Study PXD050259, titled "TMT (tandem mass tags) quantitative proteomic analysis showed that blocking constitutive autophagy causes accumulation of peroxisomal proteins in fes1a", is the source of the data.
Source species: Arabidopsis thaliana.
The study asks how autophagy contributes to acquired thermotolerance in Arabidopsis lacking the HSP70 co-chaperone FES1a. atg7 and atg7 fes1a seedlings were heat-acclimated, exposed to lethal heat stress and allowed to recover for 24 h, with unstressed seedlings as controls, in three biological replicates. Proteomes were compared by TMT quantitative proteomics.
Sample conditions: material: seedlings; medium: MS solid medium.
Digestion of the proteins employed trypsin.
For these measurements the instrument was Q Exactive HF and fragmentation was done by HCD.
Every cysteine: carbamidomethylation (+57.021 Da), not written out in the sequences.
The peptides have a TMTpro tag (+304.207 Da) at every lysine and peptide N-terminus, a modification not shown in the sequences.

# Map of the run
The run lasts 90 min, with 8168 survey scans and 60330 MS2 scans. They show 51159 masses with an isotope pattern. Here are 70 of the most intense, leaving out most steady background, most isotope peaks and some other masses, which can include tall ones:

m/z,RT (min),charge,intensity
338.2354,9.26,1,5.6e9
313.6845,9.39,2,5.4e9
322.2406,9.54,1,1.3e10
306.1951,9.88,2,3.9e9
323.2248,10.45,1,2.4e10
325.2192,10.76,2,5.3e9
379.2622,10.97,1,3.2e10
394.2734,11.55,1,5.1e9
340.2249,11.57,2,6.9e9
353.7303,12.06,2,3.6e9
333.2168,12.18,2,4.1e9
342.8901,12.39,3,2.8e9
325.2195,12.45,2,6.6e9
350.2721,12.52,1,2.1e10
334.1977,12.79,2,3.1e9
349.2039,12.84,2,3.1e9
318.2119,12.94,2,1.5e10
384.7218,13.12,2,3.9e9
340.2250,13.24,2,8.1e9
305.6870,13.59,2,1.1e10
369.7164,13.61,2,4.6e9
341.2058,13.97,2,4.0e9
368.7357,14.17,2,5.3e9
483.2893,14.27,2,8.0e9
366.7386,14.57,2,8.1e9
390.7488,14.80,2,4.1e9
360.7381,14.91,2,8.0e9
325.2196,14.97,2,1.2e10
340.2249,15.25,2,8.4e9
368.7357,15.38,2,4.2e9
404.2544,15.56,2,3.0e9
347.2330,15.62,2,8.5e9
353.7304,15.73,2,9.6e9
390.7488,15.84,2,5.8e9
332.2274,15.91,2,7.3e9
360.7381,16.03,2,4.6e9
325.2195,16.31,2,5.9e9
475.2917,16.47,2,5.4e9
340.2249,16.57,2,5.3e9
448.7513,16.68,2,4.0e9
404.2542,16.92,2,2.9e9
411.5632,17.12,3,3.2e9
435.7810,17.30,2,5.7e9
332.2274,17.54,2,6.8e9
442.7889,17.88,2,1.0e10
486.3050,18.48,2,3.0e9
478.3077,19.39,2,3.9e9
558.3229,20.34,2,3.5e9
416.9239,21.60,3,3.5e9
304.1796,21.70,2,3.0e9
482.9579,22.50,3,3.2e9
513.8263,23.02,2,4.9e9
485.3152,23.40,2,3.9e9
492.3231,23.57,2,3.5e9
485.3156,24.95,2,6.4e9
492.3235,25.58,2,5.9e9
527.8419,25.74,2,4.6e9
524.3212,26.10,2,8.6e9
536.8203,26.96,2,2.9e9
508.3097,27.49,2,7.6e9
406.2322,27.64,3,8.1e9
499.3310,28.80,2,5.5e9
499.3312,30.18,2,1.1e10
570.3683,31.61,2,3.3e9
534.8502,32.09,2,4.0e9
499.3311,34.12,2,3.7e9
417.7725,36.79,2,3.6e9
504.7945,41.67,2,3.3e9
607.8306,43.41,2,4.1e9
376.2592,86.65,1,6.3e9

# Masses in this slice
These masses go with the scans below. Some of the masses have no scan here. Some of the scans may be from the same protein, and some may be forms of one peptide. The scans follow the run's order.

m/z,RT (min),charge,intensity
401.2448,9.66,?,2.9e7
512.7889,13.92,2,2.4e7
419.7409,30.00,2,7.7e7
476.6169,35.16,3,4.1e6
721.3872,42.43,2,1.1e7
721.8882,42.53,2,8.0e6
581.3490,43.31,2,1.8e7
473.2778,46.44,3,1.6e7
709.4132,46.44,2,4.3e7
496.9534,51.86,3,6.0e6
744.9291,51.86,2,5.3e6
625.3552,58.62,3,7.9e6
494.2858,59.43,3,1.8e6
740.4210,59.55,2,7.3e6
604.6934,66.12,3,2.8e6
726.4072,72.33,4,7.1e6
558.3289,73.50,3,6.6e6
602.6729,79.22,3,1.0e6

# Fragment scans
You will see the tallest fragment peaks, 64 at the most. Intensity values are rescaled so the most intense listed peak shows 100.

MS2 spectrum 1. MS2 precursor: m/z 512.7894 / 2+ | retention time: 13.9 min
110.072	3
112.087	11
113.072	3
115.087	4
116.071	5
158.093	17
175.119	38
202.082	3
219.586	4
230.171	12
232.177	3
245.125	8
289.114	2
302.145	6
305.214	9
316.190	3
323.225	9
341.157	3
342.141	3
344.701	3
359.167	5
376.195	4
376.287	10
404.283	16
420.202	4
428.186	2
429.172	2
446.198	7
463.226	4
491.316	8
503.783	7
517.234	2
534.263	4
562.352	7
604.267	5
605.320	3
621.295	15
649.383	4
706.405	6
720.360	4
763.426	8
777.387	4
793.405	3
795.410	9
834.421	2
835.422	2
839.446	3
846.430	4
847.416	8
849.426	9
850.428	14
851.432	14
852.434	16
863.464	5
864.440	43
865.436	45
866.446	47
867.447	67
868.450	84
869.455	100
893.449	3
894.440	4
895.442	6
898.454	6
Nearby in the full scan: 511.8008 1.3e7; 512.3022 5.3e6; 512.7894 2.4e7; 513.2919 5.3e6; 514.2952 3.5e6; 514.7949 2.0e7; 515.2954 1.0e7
Suggested sequence: VSASGGSR
Conf.: 99%
Runners-up: none close
Ions assigned: 175.12 = y1 | 158.09 = y1-NH3 | 404.28 = b1 | 621.30 = y7 | 112.09 = immonium R-NH3 | 376.29 = a1 | 305.21 = intact tag | 763.43 = b6 | 245.13 = y2-NH3 | 491.32 = b2 | 562.35 = b3 | 446.20 = y5-NH3 | 503.78 = precursor-H2O 2+ | 302.15 = y3-NH3 | 706.41 = b5 | 604.27 = y7-NH3 | 359.17 = y4-NH3 | 463.23 = y5 | 649.38 = b4 | 376.20 = y4 | 534.26 = y6 | 202.08 = int. SGG | 289.11 = int. SGGS | 517.23 = y6-NH3

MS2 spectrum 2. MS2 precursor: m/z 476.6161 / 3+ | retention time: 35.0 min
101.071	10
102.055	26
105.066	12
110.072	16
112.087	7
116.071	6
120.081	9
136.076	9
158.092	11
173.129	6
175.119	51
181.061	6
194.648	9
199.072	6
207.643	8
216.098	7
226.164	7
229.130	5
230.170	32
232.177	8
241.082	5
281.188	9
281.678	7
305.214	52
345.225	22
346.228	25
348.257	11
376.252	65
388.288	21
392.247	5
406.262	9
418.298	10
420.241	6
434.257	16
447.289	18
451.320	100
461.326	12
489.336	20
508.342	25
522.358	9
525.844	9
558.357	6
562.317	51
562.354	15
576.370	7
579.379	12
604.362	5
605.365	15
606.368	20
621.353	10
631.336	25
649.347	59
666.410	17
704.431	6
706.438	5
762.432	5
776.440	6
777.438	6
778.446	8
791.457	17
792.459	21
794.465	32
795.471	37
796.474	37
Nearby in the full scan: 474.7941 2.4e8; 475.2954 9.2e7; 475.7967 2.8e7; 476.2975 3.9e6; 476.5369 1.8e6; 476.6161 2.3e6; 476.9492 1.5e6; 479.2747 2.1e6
Suggested sequence: AADSLSQK
Conf.: 95%
Runners-up: none close
Ions assigned: 451.32 = y1 | 376.25 = b1 | 649.35 = b4 | 305.21 = intact tag | 562.32 = b3 | 631.34 = b4-H2O | 447.29 = b2 | 666.41 = y3 | 562.35 = y2-NH3 | 579.38 = y2 | 348.26 = a1 | 101.07 = immonium Q | 621.35 = a4 | 281.68 = y2-NH3 2+ | 226.16 = y1 2+ | 762.43 = b5

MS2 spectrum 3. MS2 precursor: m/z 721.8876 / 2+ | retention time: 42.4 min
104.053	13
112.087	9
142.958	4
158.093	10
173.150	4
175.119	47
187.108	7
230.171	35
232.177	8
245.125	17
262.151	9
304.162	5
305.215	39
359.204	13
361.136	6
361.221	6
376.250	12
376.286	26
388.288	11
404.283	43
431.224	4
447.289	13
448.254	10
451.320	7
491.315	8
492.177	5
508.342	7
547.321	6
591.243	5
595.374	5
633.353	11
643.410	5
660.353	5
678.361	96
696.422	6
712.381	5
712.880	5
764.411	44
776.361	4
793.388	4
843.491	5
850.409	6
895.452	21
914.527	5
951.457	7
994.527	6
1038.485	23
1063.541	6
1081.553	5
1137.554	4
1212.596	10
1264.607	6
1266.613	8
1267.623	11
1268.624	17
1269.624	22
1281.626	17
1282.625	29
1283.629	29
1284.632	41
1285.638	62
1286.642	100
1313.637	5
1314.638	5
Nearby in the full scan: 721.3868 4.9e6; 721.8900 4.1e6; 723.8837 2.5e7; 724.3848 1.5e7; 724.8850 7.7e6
Suggested sequence: VSTGDMVSVSR as its M+1 isotope
Conf.: 99%
Runners-up: none close
Ions assigned: 678.36 = y6 | 175.12 = y1 | 764.41 = b5 | 404.28 = b1 | 305.22 = intact tag | 376.29 = a1 | 1038.49 = y10 | 895.45 = b6 | 245.13 = y2-NH3 | 104.05 = immonium M | 158.09 = y1-NH3 | 448.25 = y4 | 262.15 = y2 | 112.09 = immonium R-NH3 | 491.32 = b2 | 187.11 = int. VS | 951.46 = y9 | 850.41 = y8 | 361.14 = int. STGD | 1063.54 = b8-H2O | 547.32 = y5 | 994.53 = b7 | 361.22 = y3 | 660.35 = y6-H2O | 712.88 = precursor-NH3 2+ | 1081.55 = b8 | 712.38 = precursor-H2O 2+ | 776.36 = y7-NH3 | 431.22 = y4-NH3 | 793.39 = y7

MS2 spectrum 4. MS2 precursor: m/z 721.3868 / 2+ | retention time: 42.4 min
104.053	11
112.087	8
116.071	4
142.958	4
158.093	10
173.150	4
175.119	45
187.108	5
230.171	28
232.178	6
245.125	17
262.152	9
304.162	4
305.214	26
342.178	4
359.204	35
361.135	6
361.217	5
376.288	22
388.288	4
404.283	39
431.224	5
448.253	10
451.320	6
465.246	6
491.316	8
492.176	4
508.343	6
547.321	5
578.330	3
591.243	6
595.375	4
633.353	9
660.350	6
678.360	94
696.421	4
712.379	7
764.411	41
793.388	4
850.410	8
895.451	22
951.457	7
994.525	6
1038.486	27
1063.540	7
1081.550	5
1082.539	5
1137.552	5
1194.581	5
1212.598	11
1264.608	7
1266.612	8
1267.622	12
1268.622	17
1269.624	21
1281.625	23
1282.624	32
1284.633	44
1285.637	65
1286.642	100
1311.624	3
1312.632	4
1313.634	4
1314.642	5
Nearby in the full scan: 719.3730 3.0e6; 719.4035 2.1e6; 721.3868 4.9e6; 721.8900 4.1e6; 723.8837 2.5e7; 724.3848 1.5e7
Suggested sequence: VSTGDMVSVSR
Conf.: 99%
Runners-up: none close
Ions assigned: 678.36 = y6 | 175.12 = y1 | 764.41 = b5 | 404.28 = b1 | 1038.49 = y10 | 305.21 = intact tag | 376.29 = a1 | 895.45 = b6 | 245.13 = y2-NH3 | 104.05 = immonium M | 158.09 = y1-NH3 | 448.25 = y4 | 262.15 = y2 | 112.09 = immonium R-NH3 | 850.41 = y8 | 491.32 = b2 | 1063.54 = b8-H2O | 951.46 = y9 | 712.38 = precursor-H2O 2+ | 994.53 = b7 | 660.35 = y6-H2O | 361.14 = int. STGD | 1081.55 = b8 | 361.22 = y3 | 547.32 = y5 | 187.11 = int. VS | 431.22 = y4-NH3 | 793.39 = y7

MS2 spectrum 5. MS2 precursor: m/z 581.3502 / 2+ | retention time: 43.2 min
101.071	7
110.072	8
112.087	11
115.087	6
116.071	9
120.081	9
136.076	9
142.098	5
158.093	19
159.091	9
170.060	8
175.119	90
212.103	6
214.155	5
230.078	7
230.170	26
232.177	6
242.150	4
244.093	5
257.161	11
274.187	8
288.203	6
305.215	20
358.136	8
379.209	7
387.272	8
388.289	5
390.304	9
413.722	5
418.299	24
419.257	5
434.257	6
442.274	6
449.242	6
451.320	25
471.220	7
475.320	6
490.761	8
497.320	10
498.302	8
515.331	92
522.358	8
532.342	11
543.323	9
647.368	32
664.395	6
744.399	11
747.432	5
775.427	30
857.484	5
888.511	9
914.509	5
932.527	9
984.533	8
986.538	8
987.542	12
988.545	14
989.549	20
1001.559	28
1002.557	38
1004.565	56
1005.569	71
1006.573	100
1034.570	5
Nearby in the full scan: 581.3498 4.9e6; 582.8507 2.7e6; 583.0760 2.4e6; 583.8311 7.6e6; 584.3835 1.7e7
Suggested sequence: LGGDQLVR
Conf.: 99%
Runners-up: none close
Ions assigned: 515.33 = y4 | 175.12 = y1 | 647.37 = b4 | 775.43 = b5 | 418.30 = b1 | 305.22 = intact tag | 158.09 = y1-NH3 | 257.16 = y2-NH3 | 744.40 = y7 | 112.09 = immonium R-NH3 | 532.34 = b3 | 497.32 = y4-H2O | 390.30 = a1 | 888.51 = b6 | 498.30 = y4-NH3 | 358.14 = int. GGDQ | 274.19 = y2 | 387.27 = y3 | 230.08 = int. GGD | 101.07 = immonium Q | 475.32 = b2 | 747.43 = a5

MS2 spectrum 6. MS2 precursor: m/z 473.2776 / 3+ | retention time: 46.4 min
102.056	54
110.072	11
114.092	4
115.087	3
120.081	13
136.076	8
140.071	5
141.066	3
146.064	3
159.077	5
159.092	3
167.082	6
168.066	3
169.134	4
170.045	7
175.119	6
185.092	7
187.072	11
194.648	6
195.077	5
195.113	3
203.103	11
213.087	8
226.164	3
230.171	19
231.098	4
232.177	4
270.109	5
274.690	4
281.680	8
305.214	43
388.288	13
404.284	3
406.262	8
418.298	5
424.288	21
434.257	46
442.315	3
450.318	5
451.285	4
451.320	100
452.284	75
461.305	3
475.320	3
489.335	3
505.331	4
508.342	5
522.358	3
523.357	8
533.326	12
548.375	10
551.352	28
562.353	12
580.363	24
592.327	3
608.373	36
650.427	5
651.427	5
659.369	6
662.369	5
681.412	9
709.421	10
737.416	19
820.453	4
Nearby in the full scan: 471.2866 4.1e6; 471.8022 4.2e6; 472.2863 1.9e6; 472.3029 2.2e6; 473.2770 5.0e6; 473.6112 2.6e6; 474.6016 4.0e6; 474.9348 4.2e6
Suggested sequence: FVGETEK
Conf.: 99%
Runners-up: none close
Ions assigned: 451.32 = y1 | 452.28 = b1 | 102.06 = immonium E | 305.21 = intact tag | 608.37 = b3 | 551.35 = b2 | 580.36 = y2 | 424.29 = a1 | 737.42 = b4 | 120.08 = immonium F | 562.35 = y2-H2O | 203.10 = int. ET-CO | 187.07 = int. GE | 709.42 = a4 | 681.41 = y3 | 213.09 = int. ET-H2O | 523.36 = a2 | 281.68 = y2-H2O 2+ | 159.08 = int. GE-CO | 231.10 = int. ET | 820.45 = b5-H2O | 226.16 = y1 2+

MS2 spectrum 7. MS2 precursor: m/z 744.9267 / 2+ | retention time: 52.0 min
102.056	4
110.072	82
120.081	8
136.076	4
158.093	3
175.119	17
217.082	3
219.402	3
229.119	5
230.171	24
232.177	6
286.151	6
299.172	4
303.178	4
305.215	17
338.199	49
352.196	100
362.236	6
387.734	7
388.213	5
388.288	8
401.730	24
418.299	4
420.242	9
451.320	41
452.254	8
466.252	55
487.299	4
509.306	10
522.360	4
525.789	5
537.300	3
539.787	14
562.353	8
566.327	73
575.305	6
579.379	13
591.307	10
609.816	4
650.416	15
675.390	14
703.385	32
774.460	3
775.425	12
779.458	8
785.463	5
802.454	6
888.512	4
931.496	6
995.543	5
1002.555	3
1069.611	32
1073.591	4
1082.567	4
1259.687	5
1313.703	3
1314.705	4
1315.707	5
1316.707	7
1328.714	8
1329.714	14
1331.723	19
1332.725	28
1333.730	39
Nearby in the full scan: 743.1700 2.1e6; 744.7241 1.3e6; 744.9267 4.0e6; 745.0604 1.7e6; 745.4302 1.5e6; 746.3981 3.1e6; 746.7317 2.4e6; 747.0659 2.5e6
Suggested sequence: DGNIALNAIQR
Conf.: 90%
Runners-up: none close
Ions assigned: 1069.61 = y10 | 175.12 = y1 | 305.22 = intact tag | 775.43 = b5 | 591.31 = b3 | 420.24 = b1 | 286.15 = y2-NH3 | 785.46 = y7 | 487.30 = y4 | 1073.59 = b8 | 888.51 = b6 | 303.18 = y2 | 1002.56 = b7 | 158.09 = y1-NH3
Probable co-eluting peptide: GFGHVEFASSEEAQK, charge 3, m/z 744.39; its peaks: 451.32 = y1 | 509.31 = b2 | 566.33 = b3 | 579.38 = y2 | 650.42 = y3 | 703.39 = b4 | 779.46 = y4 | 802.45 = b5 | 931.50 = b6 | 1082.57 = y7

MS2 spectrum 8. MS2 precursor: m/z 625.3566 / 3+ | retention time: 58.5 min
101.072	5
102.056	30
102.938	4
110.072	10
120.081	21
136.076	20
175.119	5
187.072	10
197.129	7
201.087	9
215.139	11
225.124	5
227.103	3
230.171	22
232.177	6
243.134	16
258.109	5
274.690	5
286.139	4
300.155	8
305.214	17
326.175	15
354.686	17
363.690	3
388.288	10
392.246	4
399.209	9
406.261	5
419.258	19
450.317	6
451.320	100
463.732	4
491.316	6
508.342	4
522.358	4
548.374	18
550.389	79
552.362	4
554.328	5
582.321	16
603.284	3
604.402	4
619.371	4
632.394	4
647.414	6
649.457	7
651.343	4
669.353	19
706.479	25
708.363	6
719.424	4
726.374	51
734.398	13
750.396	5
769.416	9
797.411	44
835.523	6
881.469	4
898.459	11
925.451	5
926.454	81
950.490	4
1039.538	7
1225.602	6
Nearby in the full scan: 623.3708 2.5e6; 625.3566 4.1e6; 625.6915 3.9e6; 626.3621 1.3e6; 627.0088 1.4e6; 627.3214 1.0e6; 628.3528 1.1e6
Suggested sequence: NYSGAELEGVVK
Conf.: 99%
Runners-up: none close
Ions assigned: 451.32 = y1 | 926.45 = b6 | 550.39 = y2 | 726.37 = b4 | 797.41 = b5 | 102.06 = immonium E | 706.48 = y4 | 136.08 = immonium Y | 419.26 = b1 | 669.35 = b3 | 305.21 = intact tag | 582.32 = b2 | 243.13 = int. EL | 215.14 = int. EL-CO | 898.46 = a6 | 187.07 = int. EG | 769.42 = a5 | 201.09 = int. AE | 300.16 = int. LEG | 649.46 = y3 | 1039.54 = b7 | 1225.60 = b9 | 708.36 = b4-H2O | 835.52 = y5 | 258.11 = int. GAE | 554.33 = a2 | 225.12 = int. EL-H2O | 651.34 = b3-H2O | 286.14 = int. EGV

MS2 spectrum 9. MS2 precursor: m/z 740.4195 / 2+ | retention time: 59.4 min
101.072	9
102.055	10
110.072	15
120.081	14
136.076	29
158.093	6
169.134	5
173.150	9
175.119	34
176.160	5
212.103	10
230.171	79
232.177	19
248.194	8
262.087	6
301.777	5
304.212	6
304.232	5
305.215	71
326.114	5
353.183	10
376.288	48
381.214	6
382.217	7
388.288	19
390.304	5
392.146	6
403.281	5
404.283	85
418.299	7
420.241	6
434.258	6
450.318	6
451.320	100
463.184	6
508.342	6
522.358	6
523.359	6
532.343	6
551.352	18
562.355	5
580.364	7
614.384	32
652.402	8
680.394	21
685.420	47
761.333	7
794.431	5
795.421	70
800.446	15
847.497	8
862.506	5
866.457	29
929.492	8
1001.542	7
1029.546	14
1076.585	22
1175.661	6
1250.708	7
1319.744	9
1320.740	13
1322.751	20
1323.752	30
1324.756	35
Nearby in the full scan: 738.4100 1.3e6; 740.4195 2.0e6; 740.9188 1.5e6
Suggested sequence: VFEDAYK
Conf.: 99%
Runners-up: none close
Ions assigned: 451.32 = y1 | 404.28 = b1 | 305.22 = intact tag | 795.42 = b4 | 376.29 = a1 | 685.42 = y3 | 614.38 = y2 | 136.08 = immonium Y | 866.46 = b5 | 680.39 = b3 | 551.35 = b2 | 800.45 = y4 | 120.08 = immonium F | 102.06 = immonium E | 652.40 = a3 | 929.49 = y5 | 523.36 = a2 | 392.15 = int. FED | 463.18 = int. FEDA

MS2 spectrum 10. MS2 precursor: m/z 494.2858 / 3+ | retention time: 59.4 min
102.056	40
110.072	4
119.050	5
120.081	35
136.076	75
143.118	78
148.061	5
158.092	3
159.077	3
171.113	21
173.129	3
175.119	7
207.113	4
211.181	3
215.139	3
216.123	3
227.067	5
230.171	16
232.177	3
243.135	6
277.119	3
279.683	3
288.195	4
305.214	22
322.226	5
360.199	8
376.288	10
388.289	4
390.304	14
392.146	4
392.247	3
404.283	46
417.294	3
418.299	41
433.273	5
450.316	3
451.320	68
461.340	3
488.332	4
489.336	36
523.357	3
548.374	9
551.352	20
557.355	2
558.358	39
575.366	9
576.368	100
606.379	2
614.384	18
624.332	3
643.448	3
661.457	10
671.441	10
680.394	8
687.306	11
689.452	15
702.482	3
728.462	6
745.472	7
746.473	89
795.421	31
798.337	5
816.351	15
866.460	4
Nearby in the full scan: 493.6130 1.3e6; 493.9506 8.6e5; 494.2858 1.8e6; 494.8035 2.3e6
Suggested sequence: VFEDAYK as its M+1 isotope
Conf.: 99%
Runners-up: none close
Ions assigned: 136.08 = immonium Y | 451.32 = y1 | 404.28 = b1 | 102.06 = immonium E | 120.08 = immonium F | 795.42 = b4 | 305.21 = intact tag | 551.35 = b2 | 614.38 = y2 | 376.29 = a1 | 680.39 = b3 | 866.46 = b5 | 392.15 = int. FED | 523.36 = a2

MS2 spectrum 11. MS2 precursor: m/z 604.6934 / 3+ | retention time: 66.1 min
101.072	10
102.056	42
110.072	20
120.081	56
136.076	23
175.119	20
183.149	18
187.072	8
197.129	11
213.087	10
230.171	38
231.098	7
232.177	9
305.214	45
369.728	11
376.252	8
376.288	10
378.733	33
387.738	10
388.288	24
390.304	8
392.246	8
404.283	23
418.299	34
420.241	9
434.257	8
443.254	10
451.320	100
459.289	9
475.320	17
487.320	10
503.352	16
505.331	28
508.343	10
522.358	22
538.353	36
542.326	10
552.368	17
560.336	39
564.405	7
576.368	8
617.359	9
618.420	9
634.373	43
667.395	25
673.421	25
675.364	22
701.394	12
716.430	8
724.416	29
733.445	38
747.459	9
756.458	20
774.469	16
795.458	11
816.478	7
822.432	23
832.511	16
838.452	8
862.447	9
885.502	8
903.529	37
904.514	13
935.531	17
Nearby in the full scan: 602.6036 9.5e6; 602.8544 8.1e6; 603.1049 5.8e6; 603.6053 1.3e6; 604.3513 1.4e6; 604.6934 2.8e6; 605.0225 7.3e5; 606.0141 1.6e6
Suggested sequence: LSLESTPIDTK
Conf.: 95%
Runners-up: none close
Ions assigned: 451.32 = y1 | 305.21 = intact tag | 102.06 = immonium E | 418.30 = b1 | 505.33 = b2 | 667.40 = y3 | 552.37 = y2 | 935.53 = b6 | 487.32 = b2-H2O | 747.46 = b4 | 618.42 = b3 | 390.30 = a1 | 816.48 = b5-H2O

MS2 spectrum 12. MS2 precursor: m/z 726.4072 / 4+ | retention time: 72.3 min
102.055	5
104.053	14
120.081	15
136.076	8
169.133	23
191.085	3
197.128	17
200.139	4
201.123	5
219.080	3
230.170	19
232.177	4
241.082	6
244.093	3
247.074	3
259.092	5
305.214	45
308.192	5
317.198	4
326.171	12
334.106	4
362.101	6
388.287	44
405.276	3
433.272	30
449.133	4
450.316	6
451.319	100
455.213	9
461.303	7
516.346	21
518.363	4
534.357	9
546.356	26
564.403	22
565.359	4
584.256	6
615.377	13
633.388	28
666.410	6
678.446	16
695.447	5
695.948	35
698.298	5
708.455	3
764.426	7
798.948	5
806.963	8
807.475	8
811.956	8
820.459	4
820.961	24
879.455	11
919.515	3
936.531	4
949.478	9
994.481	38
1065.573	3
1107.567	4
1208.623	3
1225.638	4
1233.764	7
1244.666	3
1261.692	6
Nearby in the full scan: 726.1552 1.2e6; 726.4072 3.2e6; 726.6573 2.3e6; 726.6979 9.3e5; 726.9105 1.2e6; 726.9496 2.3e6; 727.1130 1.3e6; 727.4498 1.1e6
Suggested sequence: QLSMDDLTKPVEEENIK as its M+1 isotope
Conf.: 99%
Runners-up: none close
Ions assigned: 451.32 = y1 | 305.21 = intact tag | 994.48 = b6 | 433.27 = b1 | 633.39 = b3 | 546.36 = b2 | 820.96 = b9 2+ | 169.13 = int. PV-CO | 564.40 = y2 | 516.35 = int. TK-H2O | 197.13 = int. PV | 678.45 = y3 | 104.05 = immonium M | 615.38 = b3-H2O | 326.17 = int. PVE | 879.46 = b5 | 534.36 = int. TK | 455.21 = int. PVEE | 811.96 = b9-H2O 2+ | 764.43 = b4 | 362.10 = int. MDD | 1261.69 = y8 | 584.26 = int. PVEEE | 241.08 = int. EE-H2O | 698.30 = int. PVEEEN | 102.06 = immonium E | 201.12 = int. LS | 259.09 = int. EE | 1107.57 = b7 | 936.53 = y5 | 449.13 = int. SMDD | 334.11 = int. SMD | 518.36 = a2 | 219.08 = int. SM | 405.28 = a1 | 1208.62 = b8 | 1244.67 = y8-NH3 | 247.07 = int. MD | 244.09 = int. EN | 1065.57 = y6 | 191.09 = int. SM-CO

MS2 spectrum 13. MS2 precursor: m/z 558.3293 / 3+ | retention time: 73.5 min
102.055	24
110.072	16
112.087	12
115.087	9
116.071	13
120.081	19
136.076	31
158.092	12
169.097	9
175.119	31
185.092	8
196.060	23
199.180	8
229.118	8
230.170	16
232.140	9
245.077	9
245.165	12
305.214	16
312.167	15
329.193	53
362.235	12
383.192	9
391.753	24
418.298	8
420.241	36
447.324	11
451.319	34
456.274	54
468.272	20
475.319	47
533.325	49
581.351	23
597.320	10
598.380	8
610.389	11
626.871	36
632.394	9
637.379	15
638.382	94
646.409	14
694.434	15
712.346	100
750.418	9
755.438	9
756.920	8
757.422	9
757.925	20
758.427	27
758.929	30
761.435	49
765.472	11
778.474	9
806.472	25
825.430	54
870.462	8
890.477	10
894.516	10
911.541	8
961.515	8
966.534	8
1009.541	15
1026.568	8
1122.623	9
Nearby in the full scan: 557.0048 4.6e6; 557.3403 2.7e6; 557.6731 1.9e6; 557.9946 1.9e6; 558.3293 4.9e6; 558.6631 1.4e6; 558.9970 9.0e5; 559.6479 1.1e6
Suggested sequence: DLLDEALLRPGR as its M+1 isotope
Conf.: 99%
Runners-up: none close
Ions assigned: 456.27 = y8 2+ | 329.19 = y3 | 761.44 = b4 | 533.33 = b2 | 420.24 = b1 | 626.87 = y11 2+ | 175.12 = y1 | 391.75 = y7 2+ | 102.06 = immonium E | 581.35 = y5-NH3 | 468.27 = y4-NH3 | 305.21 = intact tag | 1009.54 = y9-NH3 | 312.17 = y3-NH3 | 694.43 = y6-NH3 | 646.41 = b3 | 158.09 = y1-NH3 | 112.09 = immonium R-NH3 | 765.47 = y7-NH3 | 890.48 = b5 | 894.52 = y8-NH3 | 232.14 = y2 | 1122.62 = y10-NH3 | 911.54 = y8 | 598.38 = y5 | 961.52 = b6 | 1026.57 = y9

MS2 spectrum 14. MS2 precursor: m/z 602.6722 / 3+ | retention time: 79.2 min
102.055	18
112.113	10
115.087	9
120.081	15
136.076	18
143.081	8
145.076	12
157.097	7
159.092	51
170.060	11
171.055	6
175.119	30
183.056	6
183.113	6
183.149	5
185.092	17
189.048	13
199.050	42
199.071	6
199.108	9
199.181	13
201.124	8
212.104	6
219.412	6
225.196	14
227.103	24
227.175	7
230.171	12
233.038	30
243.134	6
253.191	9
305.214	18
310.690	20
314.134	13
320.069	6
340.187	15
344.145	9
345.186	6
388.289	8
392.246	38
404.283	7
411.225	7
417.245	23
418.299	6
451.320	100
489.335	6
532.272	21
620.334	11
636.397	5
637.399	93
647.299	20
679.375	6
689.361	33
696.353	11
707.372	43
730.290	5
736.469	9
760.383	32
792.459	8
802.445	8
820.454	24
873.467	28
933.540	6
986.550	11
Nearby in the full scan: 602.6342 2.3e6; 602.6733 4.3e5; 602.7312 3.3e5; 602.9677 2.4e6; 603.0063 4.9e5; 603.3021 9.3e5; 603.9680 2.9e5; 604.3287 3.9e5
Suggested sequence: SPMSIIILDDIER
Conf.: 99%
Runners-up: none close
Ions assigned: 707.37 = b4 | 392.25 = b1 | 689.36 = b4-H2O | 760.38 = y6 | 175.12 = y1 | 873.47 = y7 | 820.45 = b5 | 417.25 = y3 | 532.27 = y4 | 647.30 = y5 | 305.21 = intact tag | 102.06 = immonium E | 620.33 = b3 | 986.55 = y8 | 344.15 = int. LDD | 792.46 = a5 | 802.45 = b5-H2O | 679.38 = a4 | 933.54 = b6

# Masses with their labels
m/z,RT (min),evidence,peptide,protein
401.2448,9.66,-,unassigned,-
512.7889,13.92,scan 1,VSASGGSR,hypothetical protein (A0A7G2DX04)
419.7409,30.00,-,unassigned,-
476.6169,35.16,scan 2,AADSLSQK,hypothetical protein (A0A7G2DX04)
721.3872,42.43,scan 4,VSTGDMVSVSR,NSF
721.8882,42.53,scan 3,VSTGDMVSVSR as its M+1 isotope,NSF
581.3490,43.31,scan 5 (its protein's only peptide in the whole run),LGGDQLVR,VAC14 (rests on one peptide)
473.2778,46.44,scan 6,FVGETEK,NSF
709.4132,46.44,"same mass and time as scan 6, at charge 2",FVGETEK,NSF
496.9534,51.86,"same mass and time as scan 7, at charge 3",DGNIALNAIQR,NSF
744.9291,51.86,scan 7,DGNIALNAIQR,NSF
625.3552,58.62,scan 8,NYSGAELEGVVK,NSF
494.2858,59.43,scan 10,VFEDAYK as its M+1 isotope,NSF
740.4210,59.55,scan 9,VFEDAYK,NSF
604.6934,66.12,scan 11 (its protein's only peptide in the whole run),LSLESTPIDTK,TYRAAT1 (rests on one peptide)
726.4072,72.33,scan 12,QLSMDDLTKPVEEENIK as its M+1 isotope,NSF
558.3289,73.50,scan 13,DLLDEALLRPGR as its M+1 isotope,NSF
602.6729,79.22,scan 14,SPMSIIILDDIER,NSF

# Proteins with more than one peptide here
- Scans 1 and 2: 2 peptides of hypothetical protein (AT9943_LOCUS2334, A0A7G2DX04). These scans cover residues 1161-1168 and 1305-1312 of its 1973 residues.
- Scans 3, 4, 6, 7, 8, 9, 10, 12, 13 and 14: 8 peptides of Vesicle-fusing ATPase (NSF, Q9M0Y8). These scans cover residues 66-76, 81-91, 291-297, 374-385, 432-443, 453-469 and 582-601 of its 742 residues.